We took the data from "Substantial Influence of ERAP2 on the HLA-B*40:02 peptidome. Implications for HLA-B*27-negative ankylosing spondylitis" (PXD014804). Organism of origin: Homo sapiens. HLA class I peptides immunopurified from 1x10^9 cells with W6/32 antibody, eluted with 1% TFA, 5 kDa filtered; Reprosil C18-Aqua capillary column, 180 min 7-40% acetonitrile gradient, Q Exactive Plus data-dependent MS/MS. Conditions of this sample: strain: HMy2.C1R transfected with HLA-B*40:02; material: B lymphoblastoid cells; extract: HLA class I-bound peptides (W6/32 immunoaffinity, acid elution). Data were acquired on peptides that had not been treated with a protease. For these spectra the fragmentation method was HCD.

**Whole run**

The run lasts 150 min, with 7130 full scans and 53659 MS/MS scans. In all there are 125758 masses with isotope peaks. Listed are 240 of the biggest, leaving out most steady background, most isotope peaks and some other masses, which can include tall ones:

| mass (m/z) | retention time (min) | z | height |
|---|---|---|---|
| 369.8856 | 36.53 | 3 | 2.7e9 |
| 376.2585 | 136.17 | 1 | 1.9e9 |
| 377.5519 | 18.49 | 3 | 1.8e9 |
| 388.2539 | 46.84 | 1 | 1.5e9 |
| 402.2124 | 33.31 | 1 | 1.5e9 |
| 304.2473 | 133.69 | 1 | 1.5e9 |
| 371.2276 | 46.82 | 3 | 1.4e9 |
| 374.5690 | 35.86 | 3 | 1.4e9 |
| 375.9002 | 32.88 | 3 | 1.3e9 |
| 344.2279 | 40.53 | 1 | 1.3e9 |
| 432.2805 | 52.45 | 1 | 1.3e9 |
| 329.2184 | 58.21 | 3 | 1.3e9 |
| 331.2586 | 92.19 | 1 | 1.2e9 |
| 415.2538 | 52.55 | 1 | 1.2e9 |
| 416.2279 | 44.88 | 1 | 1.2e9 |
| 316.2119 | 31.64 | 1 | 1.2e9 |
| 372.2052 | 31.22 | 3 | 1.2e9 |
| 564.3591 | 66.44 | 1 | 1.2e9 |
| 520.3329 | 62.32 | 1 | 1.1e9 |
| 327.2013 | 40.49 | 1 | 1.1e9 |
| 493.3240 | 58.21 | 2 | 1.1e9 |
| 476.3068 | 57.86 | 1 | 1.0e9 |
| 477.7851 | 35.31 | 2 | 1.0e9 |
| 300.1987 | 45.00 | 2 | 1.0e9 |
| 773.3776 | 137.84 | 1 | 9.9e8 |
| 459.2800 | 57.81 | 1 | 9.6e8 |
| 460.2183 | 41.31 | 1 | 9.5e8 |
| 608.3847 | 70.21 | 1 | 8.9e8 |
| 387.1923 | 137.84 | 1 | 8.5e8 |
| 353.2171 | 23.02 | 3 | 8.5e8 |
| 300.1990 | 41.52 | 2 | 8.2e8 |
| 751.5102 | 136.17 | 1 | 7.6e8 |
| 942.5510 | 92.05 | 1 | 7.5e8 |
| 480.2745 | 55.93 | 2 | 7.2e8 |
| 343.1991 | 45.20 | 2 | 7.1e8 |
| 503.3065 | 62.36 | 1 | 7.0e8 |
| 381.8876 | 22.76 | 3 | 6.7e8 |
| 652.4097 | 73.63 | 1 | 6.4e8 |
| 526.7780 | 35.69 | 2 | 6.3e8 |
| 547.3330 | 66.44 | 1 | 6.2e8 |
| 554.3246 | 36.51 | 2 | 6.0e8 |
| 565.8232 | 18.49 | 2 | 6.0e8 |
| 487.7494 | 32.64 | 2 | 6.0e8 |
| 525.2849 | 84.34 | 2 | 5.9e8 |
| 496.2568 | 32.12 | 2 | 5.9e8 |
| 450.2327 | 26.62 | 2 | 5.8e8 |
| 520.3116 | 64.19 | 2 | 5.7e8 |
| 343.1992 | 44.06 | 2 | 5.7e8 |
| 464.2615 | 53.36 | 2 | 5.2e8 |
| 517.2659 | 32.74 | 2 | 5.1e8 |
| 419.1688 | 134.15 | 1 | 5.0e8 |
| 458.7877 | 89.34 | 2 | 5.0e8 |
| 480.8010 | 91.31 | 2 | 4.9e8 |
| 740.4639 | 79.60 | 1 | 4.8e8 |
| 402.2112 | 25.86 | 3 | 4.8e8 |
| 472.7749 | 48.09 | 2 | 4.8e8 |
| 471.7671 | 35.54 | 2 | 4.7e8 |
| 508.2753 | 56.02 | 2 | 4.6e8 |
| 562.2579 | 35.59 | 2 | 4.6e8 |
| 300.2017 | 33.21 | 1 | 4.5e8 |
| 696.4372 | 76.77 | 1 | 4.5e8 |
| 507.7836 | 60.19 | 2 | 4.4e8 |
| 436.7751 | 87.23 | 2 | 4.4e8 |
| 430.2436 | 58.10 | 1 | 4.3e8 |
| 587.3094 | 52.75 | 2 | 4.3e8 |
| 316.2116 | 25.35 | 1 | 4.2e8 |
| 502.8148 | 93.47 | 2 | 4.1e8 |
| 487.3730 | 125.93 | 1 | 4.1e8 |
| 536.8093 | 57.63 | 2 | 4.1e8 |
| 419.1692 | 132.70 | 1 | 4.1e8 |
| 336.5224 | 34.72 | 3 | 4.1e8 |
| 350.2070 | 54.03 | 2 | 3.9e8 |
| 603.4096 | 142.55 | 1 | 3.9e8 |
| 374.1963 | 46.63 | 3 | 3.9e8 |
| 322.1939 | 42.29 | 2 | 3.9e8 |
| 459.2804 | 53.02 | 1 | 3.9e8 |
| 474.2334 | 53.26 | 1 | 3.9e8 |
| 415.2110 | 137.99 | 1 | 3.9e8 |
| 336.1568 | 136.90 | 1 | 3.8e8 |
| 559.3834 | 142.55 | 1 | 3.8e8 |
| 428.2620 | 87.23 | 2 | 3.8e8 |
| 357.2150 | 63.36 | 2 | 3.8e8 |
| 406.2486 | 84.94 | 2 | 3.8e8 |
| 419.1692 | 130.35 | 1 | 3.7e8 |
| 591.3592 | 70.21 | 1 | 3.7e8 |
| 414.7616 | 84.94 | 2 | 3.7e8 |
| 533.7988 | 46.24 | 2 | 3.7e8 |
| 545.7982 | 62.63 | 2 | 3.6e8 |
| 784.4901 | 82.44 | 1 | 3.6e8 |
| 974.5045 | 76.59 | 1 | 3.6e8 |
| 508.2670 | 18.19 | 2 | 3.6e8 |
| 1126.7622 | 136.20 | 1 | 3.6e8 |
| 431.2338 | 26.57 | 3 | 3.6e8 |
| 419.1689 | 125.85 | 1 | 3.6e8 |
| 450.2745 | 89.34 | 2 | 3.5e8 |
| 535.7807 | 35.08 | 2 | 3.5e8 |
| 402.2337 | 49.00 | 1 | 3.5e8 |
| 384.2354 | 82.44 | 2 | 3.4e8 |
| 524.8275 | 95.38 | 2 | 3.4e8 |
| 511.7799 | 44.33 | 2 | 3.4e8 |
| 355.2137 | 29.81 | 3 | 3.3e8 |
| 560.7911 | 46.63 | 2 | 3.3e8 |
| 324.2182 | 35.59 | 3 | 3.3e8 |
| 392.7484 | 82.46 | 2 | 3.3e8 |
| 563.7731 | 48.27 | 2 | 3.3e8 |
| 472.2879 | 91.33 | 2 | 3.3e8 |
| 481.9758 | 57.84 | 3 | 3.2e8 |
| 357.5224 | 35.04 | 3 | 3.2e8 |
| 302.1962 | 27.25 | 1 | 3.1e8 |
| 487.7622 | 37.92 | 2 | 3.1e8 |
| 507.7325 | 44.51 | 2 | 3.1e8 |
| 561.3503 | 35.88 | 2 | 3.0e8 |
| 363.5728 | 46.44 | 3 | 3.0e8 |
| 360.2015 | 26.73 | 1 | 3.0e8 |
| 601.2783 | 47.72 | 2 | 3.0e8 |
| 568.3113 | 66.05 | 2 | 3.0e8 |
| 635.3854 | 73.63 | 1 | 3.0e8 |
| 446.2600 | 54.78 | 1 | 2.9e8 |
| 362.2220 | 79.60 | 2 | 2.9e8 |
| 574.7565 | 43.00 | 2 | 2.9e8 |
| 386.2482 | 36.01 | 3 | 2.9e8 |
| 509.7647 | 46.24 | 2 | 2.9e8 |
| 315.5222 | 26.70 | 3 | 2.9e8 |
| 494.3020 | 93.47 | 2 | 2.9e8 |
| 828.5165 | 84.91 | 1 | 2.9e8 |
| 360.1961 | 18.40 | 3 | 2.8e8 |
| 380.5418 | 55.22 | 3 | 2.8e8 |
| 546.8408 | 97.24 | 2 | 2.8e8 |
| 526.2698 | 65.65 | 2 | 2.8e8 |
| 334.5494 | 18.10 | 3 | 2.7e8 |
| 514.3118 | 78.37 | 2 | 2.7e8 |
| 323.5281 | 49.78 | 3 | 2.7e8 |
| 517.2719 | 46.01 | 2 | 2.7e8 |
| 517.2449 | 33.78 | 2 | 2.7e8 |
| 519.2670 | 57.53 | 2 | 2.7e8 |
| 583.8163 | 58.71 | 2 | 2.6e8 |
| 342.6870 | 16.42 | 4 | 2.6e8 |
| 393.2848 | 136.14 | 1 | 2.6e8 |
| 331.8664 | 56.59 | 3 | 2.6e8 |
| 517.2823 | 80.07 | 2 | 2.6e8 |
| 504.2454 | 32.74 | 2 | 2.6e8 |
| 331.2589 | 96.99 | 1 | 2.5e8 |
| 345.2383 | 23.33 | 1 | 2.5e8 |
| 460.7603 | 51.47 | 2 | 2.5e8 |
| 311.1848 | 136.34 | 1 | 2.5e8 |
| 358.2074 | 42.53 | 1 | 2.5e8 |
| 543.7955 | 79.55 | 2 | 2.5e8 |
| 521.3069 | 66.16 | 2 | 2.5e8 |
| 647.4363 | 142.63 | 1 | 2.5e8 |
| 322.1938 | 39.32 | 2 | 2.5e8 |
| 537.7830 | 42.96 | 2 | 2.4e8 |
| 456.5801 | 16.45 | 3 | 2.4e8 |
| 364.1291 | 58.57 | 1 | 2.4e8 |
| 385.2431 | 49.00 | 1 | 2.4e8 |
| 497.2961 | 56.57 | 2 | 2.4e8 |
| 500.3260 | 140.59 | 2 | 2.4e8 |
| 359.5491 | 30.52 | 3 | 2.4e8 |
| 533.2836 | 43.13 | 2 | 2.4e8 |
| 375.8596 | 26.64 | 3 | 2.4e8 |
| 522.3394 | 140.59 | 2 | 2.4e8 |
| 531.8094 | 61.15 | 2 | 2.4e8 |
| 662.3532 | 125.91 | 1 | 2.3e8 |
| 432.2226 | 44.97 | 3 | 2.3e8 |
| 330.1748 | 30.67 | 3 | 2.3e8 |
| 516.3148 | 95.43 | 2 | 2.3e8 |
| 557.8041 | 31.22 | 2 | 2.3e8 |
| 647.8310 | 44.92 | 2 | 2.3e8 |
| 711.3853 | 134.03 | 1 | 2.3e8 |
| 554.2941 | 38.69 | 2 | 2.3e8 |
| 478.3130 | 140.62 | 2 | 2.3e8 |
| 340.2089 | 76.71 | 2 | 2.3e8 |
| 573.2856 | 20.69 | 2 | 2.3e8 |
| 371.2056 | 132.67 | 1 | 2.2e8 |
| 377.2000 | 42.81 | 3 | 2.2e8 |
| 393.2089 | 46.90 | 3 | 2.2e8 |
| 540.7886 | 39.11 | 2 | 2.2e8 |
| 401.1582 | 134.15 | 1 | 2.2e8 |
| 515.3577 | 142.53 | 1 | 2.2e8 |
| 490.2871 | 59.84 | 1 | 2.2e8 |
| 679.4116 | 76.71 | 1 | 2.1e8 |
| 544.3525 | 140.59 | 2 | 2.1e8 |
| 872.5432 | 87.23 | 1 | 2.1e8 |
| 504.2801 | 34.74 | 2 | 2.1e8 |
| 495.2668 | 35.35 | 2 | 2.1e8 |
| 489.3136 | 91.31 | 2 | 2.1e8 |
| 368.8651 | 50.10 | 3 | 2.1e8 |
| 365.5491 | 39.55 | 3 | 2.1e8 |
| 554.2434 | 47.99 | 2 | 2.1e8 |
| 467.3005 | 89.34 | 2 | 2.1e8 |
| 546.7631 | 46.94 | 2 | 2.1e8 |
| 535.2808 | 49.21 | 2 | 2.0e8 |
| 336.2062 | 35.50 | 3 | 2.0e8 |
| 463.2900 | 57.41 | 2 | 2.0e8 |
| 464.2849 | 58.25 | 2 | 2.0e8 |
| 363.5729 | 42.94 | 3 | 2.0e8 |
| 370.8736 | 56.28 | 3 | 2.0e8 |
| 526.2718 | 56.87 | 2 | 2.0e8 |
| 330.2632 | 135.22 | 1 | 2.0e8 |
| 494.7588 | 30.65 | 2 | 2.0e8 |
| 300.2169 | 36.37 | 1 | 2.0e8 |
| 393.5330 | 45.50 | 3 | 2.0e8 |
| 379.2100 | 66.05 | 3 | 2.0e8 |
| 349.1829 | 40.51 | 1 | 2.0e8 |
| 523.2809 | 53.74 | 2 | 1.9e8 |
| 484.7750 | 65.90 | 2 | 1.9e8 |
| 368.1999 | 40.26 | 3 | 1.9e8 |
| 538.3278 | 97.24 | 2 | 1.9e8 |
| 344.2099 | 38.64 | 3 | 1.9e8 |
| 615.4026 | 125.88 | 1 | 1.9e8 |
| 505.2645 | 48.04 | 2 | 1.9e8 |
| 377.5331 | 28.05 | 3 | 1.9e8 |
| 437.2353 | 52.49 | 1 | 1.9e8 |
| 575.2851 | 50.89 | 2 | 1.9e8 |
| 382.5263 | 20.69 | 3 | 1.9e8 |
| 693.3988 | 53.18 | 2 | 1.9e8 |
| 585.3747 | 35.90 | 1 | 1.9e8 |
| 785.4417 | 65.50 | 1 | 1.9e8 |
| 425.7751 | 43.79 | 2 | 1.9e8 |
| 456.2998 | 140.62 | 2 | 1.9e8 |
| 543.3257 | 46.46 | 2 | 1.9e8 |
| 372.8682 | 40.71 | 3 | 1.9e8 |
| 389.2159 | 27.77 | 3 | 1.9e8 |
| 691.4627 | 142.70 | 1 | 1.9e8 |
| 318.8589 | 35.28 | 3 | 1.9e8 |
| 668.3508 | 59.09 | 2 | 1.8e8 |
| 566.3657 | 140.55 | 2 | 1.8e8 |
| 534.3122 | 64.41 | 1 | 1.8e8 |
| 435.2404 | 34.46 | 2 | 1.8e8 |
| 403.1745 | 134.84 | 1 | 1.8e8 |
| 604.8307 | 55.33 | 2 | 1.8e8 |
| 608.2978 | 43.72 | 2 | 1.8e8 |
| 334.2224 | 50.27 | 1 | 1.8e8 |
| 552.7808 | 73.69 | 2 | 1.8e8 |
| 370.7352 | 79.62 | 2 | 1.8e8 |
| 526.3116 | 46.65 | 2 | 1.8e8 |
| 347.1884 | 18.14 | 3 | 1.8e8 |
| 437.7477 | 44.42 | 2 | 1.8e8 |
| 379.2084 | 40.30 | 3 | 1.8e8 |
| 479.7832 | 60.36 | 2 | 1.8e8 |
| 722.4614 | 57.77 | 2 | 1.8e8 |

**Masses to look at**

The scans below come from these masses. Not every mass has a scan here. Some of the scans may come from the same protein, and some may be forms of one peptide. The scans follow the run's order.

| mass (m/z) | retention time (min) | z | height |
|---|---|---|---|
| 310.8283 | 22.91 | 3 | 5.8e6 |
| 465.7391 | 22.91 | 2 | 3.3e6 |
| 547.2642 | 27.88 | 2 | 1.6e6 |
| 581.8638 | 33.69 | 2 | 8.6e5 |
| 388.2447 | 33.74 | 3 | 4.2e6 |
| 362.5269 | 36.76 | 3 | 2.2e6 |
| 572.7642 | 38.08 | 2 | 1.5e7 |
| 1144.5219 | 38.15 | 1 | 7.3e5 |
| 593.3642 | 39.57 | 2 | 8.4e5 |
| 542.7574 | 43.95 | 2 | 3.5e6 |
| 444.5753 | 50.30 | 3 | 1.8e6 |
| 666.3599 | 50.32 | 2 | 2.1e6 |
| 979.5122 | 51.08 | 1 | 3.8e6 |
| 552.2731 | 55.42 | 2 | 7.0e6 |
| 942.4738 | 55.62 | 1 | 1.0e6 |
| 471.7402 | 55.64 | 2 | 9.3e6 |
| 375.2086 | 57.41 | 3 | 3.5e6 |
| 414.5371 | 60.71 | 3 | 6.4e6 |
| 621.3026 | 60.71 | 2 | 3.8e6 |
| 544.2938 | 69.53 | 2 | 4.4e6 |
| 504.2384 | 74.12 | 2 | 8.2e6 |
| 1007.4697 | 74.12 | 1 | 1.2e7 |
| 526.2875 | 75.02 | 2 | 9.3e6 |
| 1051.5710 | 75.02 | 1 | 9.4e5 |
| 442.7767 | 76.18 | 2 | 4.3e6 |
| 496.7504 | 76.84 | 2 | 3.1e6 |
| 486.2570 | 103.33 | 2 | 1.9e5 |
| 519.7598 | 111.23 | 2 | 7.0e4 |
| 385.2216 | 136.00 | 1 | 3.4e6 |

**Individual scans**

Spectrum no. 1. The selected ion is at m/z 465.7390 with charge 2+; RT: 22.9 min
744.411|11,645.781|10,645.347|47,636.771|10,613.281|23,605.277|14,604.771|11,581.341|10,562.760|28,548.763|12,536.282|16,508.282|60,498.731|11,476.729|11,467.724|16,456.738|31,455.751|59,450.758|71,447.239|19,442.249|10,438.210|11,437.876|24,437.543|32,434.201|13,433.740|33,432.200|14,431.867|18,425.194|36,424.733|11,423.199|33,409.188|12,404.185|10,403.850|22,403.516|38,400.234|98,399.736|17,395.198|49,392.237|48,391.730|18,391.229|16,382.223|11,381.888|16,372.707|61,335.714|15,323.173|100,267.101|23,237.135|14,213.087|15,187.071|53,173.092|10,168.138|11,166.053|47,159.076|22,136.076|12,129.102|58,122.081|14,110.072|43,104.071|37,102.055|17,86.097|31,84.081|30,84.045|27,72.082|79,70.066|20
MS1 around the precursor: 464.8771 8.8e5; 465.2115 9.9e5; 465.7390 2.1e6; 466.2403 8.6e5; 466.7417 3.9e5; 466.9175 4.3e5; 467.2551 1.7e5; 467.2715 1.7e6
Assignments: 323.173 y5^2+, 72.082 V immonium, 372.707 y6^2+, 508.282 y4, 187.071 b2, 395.198 y3, 166.053 y1, 110.072 H immonium, 433.740 precursor-CH4SO^2+, 423.199 b4, 86.097 L/I immonium, 456.738 precursor-H2O^2+, 84.081 K-NH3 immonium, 84.045 E-H2O immonium, 267.101 y2, 159.076 a2, 102.055 E immonium, 536.282 b5, 744.411 y6, 581.341 y5-CH4SO
Interpretation: GEVHIKTM[Oxidation]
Assignment confidence: 99%
Protein: Amyloid-beta A4 precursor protein-binding family A member 3 (APBA3, O96018)

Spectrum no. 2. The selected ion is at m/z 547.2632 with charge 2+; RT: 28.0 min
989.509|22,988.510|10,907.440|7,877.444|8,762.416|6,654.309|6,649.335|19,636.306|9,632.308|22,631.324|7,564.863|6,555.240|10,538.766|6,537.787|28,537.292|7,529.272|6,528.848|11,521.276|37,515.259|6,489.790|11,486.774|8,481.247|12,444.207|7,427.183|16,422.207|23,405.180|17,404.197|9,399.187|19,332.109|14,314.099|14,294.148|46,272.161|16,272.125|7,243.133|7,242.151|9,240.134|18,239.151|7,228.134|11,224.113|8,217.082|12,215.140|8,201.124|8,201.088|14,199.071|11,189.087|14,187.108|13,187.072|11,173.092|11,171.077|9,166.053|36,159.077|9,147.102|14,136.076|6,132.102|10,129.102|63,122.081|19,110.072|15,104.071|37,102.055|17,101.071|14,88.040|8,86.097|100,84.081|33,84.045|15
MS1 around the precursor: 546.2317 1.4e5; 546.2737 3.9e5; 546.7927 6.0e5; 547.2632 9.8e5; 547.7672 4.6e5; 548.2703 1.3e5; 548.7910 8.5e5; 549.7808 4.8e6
Assignments: 86.097 L/I immonium, 294.148 y2, 521.276 y4, 166.053 y1, 84.081 K-NH3 immonium, 422.207 y3, 632.308 y5-NH3, 649.335 y5, 405.180 y3-NH3, 102.055 a1, 427.183 b4-H2O, 84.045 E-H2O immonium, 332.109 b3, 314.099 b3-H2O, 101.071 Q immonium, 189.087 a2, 217.082 b2, 228.134 internal-QV, 199.071 b2-H2O, 555.240 b5-H2O, 242.151 internal-LQ, 404.197 y3-H2O, 88.040 D immonium, 877.444 y7, 444.207 internal-SDLQ, 762.416 y6, 654.309 b6-H2O
Interpretation: ESDLQVQKM[Oxidation]
Assignment confidence: 99%
Protein: WD repeat- and FYVE domain-containing protein 4 (WDFY4, Q6ZS81)

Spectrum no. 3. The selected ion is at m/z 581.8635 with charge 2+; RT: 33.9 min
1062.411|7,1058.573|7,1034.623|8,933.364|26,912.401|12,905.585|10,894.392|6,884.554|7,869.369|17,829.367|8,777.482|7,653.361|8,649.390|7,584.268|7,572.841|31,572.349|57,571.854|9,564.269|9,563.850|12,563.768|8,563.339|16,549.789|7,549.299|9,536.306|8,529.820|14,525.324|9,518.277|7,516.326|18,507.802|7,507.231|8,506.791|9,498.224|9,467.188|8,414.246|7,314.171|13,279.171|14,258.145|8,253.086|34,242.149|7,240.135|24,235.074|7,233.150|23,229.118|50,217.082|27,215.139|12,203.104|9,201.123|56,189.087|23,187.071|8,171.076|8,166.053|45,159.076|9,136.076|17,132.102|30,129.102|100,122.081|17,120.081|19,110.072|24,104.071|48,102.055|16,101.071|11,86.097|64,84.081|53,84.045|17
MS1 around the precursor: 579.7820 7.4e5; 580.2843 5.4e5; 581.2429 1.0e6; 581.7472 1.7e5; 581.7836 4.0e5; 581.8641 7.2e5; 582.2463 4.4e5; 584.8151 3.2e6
Assignments: 86.097 L/I immonium, 84.081 K-NH3 immonium, 132.102 y1, 240.135 b2-H2O, 120.081 F immonium, 84.045 E-H2O immonium, 102.055 E immonium, 279.171 y2, 905.585 y7, 1034.623 y8, 536.306 y4, 258.145 b2, 777.482 y6, 649.390 y5, 507.802 b8-NH3^2+, 884.554 b7
Interpretation: KEKKIKEFL
Assignment confidence: 99%
Protein: Cholesterol transporter ABCA5 (ABCA5, Q8WWZ7)

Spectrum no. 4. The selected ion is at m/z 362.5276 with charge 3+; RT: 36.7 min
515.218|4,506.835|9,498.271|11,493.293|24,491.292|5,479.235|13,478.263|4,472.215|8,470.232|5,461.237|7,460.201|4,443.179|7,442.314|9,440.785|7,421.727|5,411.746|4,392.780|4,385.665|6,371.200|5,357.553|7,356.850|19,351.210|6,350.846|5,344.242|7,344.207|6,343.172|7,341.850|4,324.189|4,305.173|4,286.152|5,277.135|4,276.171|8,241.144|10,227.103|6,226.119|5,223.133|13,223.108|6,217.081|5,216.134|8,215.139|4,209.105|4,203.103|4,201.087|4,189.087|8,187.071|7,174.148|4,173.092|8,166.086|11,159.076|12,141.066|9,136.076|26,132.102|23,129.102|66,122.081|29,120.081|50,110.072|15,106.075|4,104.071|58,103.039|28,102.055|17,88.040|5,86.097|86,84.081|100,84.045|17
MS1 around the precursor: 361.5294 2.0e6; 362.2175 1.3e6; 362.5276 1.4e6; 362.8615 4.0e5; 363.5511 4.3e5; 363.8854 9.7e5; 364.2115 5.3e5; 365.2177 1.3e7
Assignments: 84.081 K-NH3 immonium, 120.081 F immonium, 356.850 precursor-NH3^3+, 479.235 y8^2+, 166.086 y1, 498.271 y4, 216.134 a2, 173.092 b3^2+, 443.179 b4-NH3, 227.103 b2-NH3, 223.108 y2, 421.727 y7^2+, 226.119 b2-H2O, 88.040 D immonium, 470.232 y8-H2O^2+, 371.200 y6^2+, 305.173 y5-NH3^2+, 460.201 b4
Interpretation: KDTDKFKGF
Assignment confidence: 99%
Protein: Eukaryotic translation initiation factor 4H (EIF4H, Q15056)

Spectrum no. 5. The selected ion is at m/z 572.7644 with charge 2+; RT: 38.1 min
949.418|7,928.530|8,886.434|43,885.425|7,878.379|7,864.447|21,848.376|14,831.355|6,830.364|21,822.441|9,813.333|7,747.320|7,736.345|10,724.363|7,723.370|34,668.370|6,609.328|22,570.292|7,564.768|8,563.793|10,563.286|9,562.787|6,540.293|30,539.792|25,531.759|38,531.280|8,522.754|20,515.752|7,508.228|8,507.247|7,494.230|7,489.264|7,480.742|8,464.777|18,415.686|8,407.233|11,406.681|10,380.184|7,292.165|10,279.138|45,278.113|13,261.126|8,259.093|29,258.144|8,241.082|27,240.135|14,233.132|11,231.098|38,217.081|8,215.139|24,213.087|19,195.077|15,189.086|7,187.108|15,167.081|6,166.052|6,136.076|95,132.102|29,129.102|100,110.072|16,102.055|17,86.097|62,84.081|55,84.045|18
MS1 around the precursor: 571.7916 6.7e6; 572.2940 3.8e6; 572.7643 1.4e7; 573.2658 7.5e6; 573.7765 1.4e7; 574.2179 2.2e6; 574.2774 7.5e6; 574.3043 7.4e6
Assignments: 136.076 Y immonium, 86.097 L/I immonium, 84.081 K-NH3 immonium, 279.138 y2, 886.434 y7, 231.098 a2, 723.370 y6, 259.093 b2, 132.102 y1, 241.082 b2-H2O, 215.139 y2-CH4SO, 609.328 y5, 84.045 E-H2O immonium, 102.055 a1, 848.376 b7-H2O, 822.441 y7-CH4SO, 261.126 y2-H2O, 380.184 y3
Interpretation: EEYNKTTM[Oxidation]L
Assignment confidence: 99%
Protein: Dynactin subunit 3 (DCTN3, O75935)

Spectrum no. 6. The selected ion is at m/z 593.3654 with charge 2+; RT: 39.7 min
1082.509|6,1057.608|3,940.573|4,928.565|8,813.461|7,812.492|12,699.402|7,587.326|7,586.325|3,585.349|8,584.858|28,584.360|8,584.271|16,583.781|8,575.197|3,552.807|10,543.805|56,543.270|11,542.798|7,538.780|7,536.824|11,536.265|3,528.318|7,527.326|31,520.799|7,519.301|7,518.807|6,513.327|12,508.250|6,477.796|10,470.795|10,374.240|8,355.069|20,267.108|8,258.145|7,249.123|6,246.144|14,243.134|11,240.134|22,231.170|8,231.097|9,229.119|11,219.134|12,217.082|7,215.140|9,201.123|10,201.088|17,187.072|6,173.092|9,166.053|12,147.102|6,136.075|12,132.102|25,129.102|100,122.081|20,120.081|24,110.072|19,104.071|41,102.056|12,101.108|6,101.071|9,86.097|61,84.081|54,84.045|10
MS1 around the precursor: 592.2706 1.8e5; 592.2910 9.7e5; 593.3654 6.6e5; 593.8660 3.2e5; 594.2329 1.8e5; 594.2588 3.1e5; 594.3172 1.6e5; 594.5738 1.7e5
Assignments: 86.097 L/I immonium, 84.081 K-NH3 immonium, 584.858 precursor-NH3^2+, 132.102 y1, 240.134 b2-H2O, 246.144 y2, 102.056 E immonium, 812.492 b7, 229.119 y2-NH3, 470.795 b8^2+, 84.045 E-H2O immonium, 374.240 y3, 584.360 precursor-H2O^2+, 928.565 y8, 519.301 b9-NH3^2+, 699.402 b6, 258.145 b2, 520.799 y9-NH3^2+, 518.807 b9-H2O^2+, 101.108 a1, 940.573 b8, 1057.608 y9, 586.325 b5
Interpretation: KEAEKIIKNL
Assignment confidence: 60%
Lower-ranked matches: KELQISLKQV (40%)
More than one peptide fits the precursor and some of the fragments.
Protein: Tumor necrosis factor alpha-induced protein 8 (TNFAIP8, O95379), if the peptide is right

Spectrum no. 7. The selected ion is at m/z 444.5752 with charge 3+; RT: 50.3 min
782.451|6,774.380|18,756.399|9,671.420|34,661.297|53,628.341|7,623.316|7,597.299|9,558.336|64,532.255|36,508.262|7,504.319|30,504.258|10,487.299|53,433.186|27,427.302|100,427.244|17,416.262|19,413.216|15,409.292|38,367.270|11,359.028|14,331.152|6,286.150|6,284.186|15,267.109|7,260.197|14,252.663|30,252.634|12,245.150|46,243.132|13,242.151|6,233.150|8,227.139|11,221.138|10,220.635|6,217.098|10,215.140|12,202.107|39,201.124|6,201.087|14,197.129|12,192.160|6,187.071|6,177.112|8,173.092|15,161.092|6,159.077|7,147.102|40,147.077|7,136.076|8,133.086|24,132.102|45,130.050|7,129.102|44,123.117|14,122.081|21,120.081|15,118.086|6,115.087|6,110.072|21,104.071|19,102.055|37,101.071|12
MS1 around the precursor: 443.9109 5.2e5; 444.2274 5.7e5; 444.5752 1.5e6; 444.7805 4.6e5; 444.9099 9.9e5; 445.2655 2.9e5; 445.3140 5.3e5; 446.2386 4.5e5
Assignments: 558.336 y5, 661.297 b5, 487.299 y4, 132.102 y1, 102.055 E immonium, 532.255 b4, 671.420 y6, 433.186 b3, 416.262 y3, 774.380 b6, 427.244 internal-AAQR, 101.071 Q immonium, 217.098 b3^2+, 504.258 a4, 597.299 b5-CH4SO, 286.150 b2, 782.451 y7-H2O, 331.152 b5^2+
Interpretation: REM[Oxidation]VELAAQRL
Assignment confidence: 98%
Protein: Cleavage and polyadenylation specificity factor subunit 3 (CPSF3, Q9UKF6)

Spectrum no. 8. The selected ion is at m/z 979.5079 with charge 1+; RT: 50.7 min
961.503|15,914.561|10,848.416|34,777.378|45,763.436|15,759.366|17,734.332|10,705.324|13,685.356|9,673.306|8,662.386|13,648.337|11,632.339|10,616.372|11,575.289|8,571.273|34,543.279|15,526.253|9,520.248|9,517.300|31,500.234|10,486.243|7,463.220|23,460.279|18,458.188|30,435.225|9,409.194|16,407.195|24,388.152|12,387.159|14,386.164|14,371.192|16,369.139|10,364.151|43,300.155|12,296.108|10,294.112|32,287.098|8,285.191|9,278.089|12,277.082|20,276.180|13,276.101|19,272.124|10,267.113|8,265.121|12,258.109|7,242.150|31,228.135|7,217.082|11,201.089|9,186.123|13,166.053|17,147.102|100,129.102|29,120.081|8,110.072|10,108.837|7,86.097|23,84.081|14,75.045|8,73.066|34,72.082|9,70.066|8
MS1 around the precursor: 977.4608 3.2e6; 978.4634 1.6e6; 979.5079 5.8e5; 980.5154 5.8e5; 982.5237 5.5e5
Assignments: 777.378 b7, 364.151 b3, 848.416 b8, 517.300 y5, 86.097 L/I immonium, 463.220 b4, 460.279 y4, 759.366 b7-H2O, 763.436 y7, 961.503 precursor-H2O, 84.081 K-NH3 immonium, 217.082 b2, 648.337 b6, 616.372 y6, 285.191 internal-VGK, 72.082 V immonium, 435.225 a4, 520.248 b5, 120.081 F immonium
Interpretation: SEFVGKEAI
Assignment confidence: 99%
Protein: Cholesterol transporter ABCA5 (ABCA5, Q8WWZ7)

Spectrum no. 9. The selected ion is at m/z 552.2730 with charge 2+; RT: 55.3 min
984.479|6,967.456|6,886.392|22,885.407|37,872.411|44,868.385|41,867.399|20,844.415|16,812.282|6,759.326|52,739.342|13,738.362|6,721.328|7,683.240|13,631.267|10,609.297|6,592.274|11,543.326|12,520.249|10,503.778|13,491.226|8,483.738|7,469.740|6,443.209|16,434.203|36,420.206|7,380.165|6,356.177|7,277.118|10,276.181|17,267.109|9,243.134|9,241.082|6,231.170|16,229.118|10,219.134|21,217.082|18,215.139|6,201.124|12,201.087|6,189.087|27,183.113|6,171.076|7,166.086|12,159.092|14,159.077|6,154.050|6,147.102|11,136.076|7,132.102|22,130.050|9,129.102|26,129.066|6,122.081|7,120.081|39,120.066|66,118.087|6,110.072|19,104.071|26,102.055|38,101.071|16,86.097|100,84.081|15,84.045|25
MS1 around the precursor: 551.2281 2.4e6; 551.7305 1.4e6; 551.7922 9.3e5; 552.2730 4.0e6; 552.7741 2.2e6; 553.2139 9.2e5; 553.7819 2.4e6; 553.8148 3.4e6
Assignments: 86.097 L/I immonium, 120.066 y1, 868.385 b7-NH3, 120.081 F immonium, 102.055 y1-H2O, 885.407 b7, 434.203 b7-H2O^2+, 84.045 E-H2O immonium, 219.134 y2, 867.399 b7-H2O, 110.072 H immonium, 101.071 a1, 443.209 b7^2+, 739.342 b6-NH3, 201.124 y2-H2O, 592.274 b5-NH3, 229.118 internal-EV, 277.118 internal-FE, 243.134 internal-EL, 491.226 b4-NH3, 483.738 b8-H2O^2+, 967.456 b8-NH3, 215.139 internal-EL-CO, 984.479 b8, 609.297 b5, 241.082 b2-NH3, 738.362 b6-H2O
Interpretation: QELHTFEVT
Assignment confidence: 90%
Protein: Ubiquitin-like FUBI-ribosomal protein eS30 fusion protein (FAU, P62861)

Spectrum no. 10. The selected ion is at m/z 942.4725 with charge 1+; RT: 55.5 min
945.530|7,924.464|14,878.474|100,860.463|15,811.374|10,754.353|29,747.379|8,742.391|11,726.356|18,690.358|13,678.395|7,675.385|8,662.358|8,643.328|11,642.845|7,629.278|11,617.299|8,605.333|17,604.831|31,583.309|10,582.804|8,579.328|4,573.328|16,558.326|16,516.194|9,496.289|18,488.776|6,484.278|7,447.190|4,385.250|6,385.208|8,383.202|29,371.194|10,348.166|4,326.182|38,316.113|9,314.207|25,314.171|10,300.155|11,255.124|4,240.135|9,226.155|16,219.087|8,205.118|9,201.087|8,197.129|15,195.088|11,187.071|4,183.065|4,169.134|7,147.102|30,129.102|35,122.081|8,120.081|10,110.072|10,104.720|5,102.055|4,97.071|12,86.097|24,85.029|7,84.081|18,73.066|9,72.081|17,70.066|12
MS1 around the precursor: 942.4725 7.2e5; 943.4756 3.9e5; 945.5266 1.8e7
Assignments: 878.474 precursor-CH4SO, 326.182 y3, 383.202 y4, 754.353 b7, 86.097 L/I immonium, 726.356 a7, 496.289 y5, 72.081 V immonium, 924.464 precursor-H2O, 690.358 b7-CH4SO, 742.391 y7, 643.328 y6, 300.155 b3, 811.374 b8, 110.072 H immonium, 747.379 b8-CH4SO, 617.299 b6, 201.087 b2, 678.395 y7-CH4SO, 102.055 E immonium, 447.190 b4, 579.328 y6-CH4SO
Interpretation: AEVM[Oxidation]LGHGL
Assignment confidence: 99%
Protein: Lipopolysaccharide-responsive and beige-like anchor protein (LRBA, P50851)

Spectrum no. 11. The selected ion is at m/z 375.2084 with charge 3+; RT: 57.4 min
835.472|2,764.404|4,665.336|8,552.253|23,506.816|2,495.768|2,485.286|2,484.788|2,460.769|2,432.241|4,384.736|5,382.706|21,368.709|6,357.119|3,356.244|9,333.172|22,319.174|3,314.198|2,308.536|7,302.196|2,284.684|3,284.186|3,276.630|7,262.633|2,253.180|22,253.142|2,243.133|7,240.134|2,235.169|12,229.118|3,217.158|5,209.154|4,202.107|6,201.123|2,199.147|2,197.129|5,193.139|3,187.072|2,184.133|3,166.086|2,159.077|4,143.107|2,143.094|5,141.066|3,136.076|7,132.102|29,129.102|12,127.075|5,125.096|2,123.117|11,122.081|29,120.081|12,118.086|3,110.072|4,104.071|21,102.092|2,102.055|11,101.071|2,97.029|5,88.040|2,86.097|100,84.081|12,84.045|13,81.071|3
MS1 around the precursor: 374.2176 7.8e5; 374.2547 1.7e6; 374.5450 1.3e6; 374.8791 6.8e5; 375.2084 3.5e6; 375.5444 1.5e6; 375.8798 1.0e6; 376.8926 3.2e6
Assignments: 86.097 L/I immonium, 132.102 y1, 552.253 b4, 333.172 b5^2+, 382.706 b6^2+, 84.045 E-H2O immonium, 102.055 E immonium, 665.336 b5, 243.133 y2-H2O, 276.630 b4^2+, 432.241 b7^2+, 764.404 b6, 110.072 H immonium, 229.118 internal-VE, 201.123 internal-VE-CO
Interpretation: REEHIVVEL
Assignment confidence: 99%
Protein: P protein (OCA2, Q04671)

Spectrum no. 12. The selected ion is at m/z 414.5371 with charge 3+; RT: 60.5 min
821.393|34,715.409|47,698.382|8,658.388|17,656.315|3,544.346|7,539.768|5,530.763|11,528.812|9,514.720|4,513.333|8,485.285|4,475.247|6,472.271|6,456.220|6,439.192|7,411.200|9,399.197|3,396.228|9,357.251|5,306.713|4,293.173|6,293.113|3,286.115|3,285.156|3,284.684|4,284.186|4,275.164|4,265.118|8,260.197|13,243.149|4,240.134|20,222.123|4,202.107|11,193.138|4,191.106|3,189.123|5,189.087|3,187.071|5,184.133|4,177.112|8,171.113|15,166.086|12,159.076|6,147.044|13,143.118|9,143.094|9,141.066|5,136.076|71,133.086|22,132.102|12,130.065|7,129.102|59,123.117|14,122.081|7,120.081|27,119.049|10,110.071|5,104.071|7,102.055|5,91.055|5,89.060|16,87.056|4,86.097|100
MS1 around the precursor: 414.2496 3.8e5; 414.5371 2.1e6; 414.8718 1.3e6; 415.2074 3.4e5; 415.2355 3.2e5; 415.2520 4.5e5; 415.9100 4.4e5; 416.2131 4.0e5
Assignments: 136.076 Y immonium, 821.393 y6, 120.081 F immonium, 166.086 y1, 530.763 y8-H2O^2+, 411.200 y6^2+, 265.118 a2, 439.192 y3, 475.247 y7^2+, 539.768 y8^2+, 102.055 E immonium, 293.113 b2, 656.315 internal-PERWS
Interpretation: YEKPERWSF
Assignment confidence: 99%
Protein: Deoxycytidine kinase (DCK, P27707)

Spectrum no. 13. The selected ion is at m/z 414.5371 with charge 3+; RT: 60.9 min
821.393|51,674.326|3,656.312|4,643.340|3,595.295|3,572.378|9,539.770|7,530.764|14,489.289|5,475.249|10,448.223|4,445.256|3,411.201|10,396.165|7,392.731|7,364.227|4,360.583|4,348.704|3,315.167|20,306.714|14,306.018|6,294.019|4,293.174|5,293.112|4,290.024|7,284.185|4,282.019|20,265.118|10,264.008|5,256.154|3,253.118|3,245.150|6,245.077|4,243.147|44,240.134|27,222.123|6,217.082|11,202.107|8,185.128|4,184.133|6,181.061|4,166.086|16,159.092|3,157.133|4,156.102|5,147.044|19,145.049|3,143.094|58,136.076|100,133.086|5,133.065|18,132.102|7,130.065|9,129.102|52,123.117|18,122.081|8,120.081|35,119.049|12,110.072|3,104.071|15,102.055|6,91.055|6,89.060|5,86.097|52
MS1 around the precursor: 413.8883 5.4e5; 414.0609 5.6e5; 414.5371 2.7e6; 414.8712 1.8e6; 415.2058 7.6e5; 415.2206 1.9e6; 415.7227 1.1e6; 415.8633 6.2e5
Same precursor as scan 12 and at about the same time. The peaks in common include that scan's b2, y1, y6, y6^2+, y7^2+ and y8^2+.
Assignments: 136.076 Y immonium, 821.393 y6, 120.081 F immonium, 166.086 y1, 530.764 y8-H2O^2+, 265.118 a2, 411.201 y6^2+, 475.249 y7^2+, 539.770 y8^2+, 102.055 E immonium, 656.312 internal-PERWS, 293.112 b2, 159.092 W immonium, 253.118 y2, 595.295 y4
Interpretation: YEKPERWSF
Assignment confidence: 99%
Protein: Deoxycytidine kinase (DCK, P27707)

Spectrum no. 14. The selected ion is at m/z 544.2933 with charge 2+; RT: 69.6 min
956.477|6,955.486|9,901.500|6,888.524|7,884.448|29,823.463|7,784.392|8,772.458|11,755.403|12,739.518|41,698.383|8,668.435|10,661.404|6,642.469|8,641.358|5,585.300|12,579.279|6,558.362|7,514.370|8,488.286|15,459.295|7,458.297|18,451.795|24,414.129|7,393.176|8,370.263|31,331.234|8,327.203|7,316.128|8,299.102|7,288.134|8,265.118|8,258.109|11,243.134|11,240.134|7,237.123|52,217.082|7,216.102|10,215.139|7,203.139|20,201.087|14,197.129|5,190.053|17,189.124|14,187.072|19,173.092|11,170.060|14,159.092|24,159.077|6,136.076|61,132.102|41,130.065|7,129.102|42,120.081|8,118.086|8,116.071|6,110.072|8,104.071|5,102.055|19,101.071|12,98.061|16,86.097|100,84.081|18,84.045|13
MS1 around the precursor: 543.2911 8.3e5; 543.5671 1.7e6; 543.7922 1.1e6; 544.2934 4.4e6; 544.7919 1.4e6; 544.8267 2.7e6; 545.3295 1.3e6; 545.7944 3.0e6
Assignments: 86.097 L/I immonium, 132.102 y1, 159.092 W immonium, 203.139 y2, 102.055 E immonium, 84.081 K-NH3 immonium, 84.045 E-H2O immonium, 101.071 Q immonium, 772.458 y7, 331.234 y3, 316.128 b2, 288.134 a2, 558.362 y5, 459.295 y4, 327.203 internal-VVQ, 901.500 y8, 956.477 b8
Interpretation: WEDVVQKAL
Assignment confidence: 99%
Protein: Male-enhanced antigen 1 (MEA1, Q16626)

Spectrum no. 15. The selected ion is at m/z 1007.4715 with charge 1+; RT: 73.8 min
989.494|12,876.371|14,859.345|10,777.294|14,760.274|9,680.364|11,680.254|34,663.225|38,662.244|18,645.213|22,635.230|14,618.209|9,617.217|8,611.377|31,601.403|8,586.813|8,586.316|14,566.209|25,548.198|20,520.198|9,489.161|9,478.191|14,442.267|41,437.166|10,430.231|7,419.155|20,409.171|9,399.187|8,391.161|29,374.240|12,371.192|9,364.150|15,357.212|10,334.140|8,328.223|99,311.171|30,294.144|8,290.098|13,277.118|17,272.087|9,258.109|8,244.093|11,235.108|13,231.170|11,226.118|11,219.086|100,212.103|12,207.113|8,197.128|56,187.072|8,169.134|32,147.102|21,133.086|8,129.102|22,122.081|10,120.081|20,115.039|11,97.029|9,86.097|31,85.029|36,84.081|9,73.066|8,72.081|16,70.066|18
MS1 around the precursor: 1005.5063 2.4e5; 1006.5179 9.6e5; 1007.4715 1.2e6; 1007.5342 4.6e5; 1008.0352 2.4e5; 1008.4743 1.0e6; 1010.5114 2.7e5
Assignments: 328.223 y3, 442.267 y4, 663.225 b6-NH3, 680.254 b6, 86.097 L/I immonium, 311.171 internal-NPV, 391.161 internal-FEN, 566.209 b5, 419.155 b4-H2O, 120.081 F immonium, 548.198 b5-H2O, 70.066 P immonium, 662.244 b6-H2O, 72.081 V immonium, 364.150 internal-SFE, 876.371 b8, 478.191 internal-SFEN, 290.098 b3, 231.170 y2, 859.345 b8-NH3, 437.166 b4, 409.171 a4, 760.274 b7-NH3
Interpretation: SDSFENPVL
Assignment confidence: 99%
Protein: X-ray repair cross-complementing protein 6 (XRCC6, P12956)

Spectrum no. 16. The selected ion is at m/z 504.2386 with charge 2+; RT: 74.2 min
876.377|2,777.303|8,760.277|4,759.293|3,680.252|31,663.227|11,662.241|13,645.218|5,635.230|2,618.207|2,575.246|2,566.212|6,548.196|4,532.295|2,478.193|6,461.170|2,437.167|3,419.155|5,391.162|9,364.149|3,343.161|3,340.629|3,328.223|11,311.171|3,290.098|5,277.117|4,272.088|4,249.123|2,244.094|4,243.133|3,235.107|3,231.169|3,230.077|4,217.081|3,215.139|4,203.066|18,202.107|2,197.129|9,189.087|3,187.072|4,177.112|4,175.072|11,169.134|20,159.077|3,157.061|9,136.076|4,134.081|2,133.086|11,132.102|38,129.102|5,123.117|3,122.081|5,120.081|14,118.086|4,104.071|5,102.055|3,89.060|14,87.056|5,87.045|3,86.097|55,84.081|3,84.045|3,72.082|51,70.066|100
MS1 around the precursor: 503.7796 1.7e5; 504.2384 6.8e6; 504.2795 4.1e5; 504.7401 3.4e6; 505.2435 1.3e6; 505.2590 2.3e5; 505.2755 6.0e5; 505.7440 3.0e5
Same neutral mass as scan 15, at another charge and at about the same time. Shared peaks include scan 15's b3, b4, b5, b6, b8, y2 and y3.
Assignments: 70.066 P immonium, 86.097 L/I immonium, 72.082 V immonium, 132.102 y1, 680.252 b6, 169.134 internal-PV-CO, 203.066 b2, 120.081 F immonium, 662.241 b6-H2O, 663.227 b6-NH3, 328.223 y3, 175.072 a2, 197.129 internal-PV, 391.162 internal-FEN, 777.303 b7, 478.193 internal-SFEN, 566.212 b5, 87.056 N immonium, 419.155 b4-H2O, 290.098 b3, 244.094 internal-EN, 277.117 internal-FE, 548.196 b5-H2O, 272.088 b3-H2O, 760.277 b7-NH3, 231.169 y2, 311.171 internal-NPV, 235.107 internal-SF, 437.167 b4, 759.293 b7-H2O, 84.045 E-H2O immonium, 102.055 E immonium, 364.149 internal-SFE, 249.123 internal-FE-CO, 876.377 b8
Interpretation: SDSFENPVL
Assignment confidence: 99%
Protein: X-ray repair cross-complementing protein 6 (XRCC6, P12956)

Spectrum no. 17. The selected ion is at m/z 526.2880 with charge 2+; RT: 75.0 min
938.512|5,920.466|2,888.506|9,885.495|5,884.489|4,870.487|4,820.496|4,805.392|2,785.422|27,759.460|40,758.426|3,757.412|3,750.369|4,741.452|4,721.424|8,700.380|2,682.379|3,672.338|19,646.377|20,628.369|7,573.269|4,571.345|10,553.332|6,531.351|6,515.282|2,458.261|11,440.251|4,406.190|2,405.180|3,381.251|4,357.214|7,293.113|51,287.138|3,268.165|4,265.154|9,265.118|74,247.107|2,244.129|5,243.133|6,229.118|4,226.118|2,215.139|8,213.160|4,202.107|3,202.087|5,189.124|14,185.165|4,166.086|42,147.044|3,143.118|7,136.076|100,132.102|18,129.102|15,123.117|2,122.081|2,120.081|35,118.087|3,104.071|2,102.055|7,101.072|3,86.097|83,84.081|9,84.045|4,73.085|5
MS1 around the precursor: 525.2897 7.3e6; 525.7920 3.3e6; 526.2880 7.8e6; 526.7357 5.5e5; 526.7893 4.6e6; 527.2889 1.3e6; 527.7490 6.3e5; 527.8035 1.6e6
Assignments: 136.076 Y immonium, 86.097 L/I immonium, 265.118 a2, 293.113 b2, 759.460 y7, 646.377 y6, 132.102 y1, 189.124 y2, 458.261 internal-IDKT, 888.506 y8, 84.081 K-NH3 immonium, 215.139 internal-TL, 102.055 E immonium, 628.369 y6-H2O, 357.214 internal-IDK, 531.351 y5, 243.133 internal-EI, 244.129 internal-DK, 84.045 E-H2O immonium, 741.452 y7-H2O, 229.118 internal-ID, 870.487 y8-H2O, 750.369 b6, 920.466 b8
Interpretation: YEIDKTLGI
Assignment confidence: 99%
Protein: Isoleucine--tRNA ligase, cytoplasmic (IARS1, P41252)

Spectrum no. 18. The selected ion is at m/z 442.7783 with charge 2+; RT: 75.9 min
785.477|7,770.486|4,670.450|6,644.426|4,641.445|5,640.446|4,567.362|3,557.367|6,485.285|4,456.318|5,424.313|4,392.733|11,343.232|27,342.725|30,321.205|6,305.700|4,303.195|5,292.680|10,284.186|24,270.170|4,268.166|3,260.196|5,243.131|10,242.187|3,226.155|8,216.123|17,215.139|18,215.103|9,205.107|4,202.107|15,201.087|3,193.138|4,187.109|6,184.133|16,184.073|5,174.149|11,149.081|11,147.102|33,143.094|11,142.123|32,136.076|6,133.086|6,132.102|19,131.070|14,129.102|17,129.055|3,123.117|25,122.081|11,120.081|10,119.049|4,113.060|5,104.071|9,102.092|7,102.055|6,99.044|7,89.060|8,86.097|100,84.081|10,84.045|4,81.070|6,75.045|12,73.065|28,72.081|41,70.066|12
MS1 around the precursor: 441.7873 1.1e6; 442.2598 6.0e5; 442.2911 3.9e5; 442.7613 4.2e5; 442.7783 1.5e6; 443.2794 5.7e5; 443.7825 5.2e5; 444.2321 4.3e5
Assignments: 86.097 L/I immonium, 72.081 V immonium, 343.232 y3, 70.066 P immonium, 84.081 K-NH3 immonium, 215.103 b2, 785.477 y7, 670.450 y6, 557.367 y5, 187.109 a2, 456.318 y4
Interpretation: VDLTLPKV
Assignment confidence: 95%
Protein: X-ray repair cross-complementing protein 6 (XRCC6, P12956)

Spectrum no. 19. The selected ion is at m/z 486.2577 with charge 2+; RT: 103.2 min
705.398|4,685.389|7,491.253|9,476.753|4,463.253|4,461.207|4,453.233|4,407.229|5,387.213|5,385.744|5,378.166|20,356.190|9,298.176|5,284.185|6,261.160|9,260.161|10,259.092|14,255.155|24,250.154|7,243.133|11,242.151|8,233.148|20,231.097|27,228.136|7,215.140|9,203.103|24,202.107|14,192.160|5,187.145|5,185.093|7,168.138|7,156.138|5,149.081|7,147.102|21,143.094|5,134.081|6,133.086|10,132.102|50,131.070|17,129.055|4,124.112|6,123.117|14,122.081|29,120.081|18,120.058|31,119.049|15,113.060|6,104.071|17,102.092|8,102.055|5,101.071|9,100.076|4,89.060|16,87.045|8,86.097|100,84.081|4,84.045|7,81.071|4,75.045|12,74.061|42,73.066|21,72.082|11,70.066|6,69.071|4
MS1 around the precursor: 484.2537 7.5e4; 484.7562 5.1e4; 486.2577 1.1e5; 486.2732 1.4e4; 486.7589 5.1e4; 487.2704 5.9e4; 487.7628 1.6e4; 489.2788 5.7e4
Assignments: 86.097 L/I immonium, 132.102 y1, 74.061 a1, 231.097 b2, 203.103 a2, 233.148 y2, 378.166 b3, 120.081 F immonium, 215.140 y2-H2O, 491.253 b4, 84.045 E-H2O immonium, 102.055 E immonium, 463.253 y4-H2O
Interpretation: TEFIFTTI
Assignment confidence: 85%
Lower-ranked matches: other (15%)
Protein: Isoleucine--tRNA ligase, cytoplasmic (IARS1, P41252)

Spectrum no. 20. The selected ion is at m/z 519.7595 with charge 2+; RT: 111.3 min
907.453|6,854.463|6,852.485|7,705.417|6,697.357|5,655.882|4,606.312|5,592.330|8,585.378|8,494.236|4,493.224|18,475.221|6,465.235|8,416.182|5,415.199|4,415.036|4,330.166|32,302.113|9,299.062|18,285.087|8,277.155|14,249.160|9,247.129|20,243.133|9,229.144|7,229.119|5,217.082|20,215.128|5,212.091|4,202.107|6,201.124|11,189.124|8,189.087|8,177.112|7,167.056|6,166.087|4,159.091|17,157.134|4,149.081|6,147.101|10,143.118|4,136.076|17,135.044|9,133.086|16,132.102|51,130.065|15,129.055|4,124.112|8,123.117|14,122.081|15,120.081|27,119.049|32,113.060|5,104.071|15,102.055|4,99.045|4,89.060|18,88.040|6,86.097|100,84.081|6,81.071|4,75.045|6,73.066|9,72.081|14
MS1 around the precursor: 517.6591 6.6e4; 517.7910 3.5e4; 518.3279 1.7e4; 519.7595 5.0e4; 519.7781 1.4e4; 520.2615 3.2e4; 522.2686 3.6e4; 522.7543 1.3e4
Assignments: 86.097 L/I immonium, 132.102 y1, 330.166 b3, 247.129 y2, 217.082 b2, 493.224 b4, 136.076 Y immonium, 159.091 W immonium, 277.155 internal-IY, 249.160 internal-IY-CO, 302.113 internal-WD, 243.133 internal-EI, 189.087 a2, 465.235 a4, 88.040 D immonium, 475.221 b4-H2O, 229.119 y2-H2O, 606.312 b5, 102.055 E immonium, 415.199 y3-H2O
Interpretation: SEIYIWDL
Assignment confidence: 99%
Protein: Protein transport protein Sec31A (SEC31A, O94979)

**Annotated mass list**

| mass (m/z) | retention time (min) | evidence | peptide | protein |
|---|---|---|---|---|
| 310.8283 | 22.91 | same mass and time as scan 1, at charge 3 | GEVHIKTM[Oxidation] | APBA3 |
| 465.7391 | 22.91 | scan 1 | GEVHIKTM[Oxidation] | APBA3 |
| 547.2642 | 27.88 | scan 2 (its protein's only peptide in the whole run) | ESDLQVQKM[Oxidation] | WDFY4 (rests on one peptide) |
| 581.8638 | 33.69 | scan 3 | KEKKIKEFL | ABCA5 |
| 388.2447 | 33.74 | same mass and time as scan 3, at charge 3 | KEKKIKEFL | ABCA5 |
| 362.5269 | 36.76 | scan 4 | KDTDKFKGF | EIF4H |
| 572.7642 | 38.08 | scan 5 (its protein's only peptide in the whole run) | EEYNKTTM[Oxidation]L | DCTN3 (rests on one peptide) |
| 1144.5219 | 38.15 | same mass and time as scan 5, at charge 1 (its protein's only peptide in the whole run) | EEYNKTTM[Oxidation]L | DCTN3 (rests on one peptide) |
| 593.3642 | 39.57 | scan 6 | KEAEKIIKNL (uncertain) | TNFAIP8, if the peptide is right |
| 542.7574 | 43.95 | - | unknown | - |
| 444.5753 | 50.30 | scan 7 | REM[Oxidation]VELAAQRL | CPSF3 |
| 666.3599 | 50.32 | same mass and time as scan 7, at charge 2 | REM[Oxidation]VELAAQRL | CPSF3 |
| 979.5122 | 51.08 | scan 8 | SEFVGKEAI | ABCA5 |
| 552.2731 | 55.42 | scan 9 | QELHTFEVT | FAU |
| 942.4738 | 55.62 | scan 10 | AEVM[Oxidation]LGHGL | LRBA |
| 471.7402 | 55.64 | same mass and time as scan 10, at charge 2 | AEVM[Oxidation]LGHGL | LRBA |
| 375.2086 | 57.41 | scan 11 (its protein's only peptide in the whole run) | REEHIVVEL | OCA2 (rests on one peptide) |
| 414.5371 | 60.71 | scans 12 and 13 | YEKPERWSF | DCK |
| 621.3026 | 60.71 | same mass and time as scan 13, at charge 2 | YEKPERWSF | DCK |
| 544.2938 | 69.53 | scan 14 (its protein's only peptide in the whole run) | WEDVVQKAL | MEA1 (rests on one peptide) |
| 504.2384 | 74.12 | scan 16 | SDSFENPVL | XRCC6 |
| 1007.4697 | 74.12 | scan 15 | SDSFENPVL | XRCC6 |
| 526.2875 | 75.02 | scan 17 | YEIDKTLGI | IARS1 |
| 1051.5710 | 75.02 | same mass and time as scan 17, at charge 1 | YEIDKTLGI | IARS1 |
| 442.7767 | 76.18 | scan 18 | VDLTLPKV | XRCC6 |
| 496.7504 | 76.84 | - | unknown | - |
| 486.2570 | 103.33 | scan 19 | TEFIFTTI | IARS1 |
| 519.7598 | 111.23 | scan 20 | SEIYIWDL | SEC31A |
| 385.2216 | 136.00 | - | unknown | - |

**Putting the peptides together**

- Scans 3 and 8: 2 peptides of Cholesterol transporter ABCA5 (ABCA5, Q8WWZ7). These scans cover residues 244-252 and 470-478 of its 1642 residues.
- Scans 15, 16 and 18: 2 peptides of X-ray repair cross-complementing protein 6 (XRCC6, P12956). These scans cover residues 475-483 and 504-511 of its 609 residues.
- Scans 17 and 19: 2 peptides of Isoleucine--tRNA ligase, cytoplasmic (IARS1, P41252). These scans cover residues 94-102 and 1030-1037 of its 1262 residues.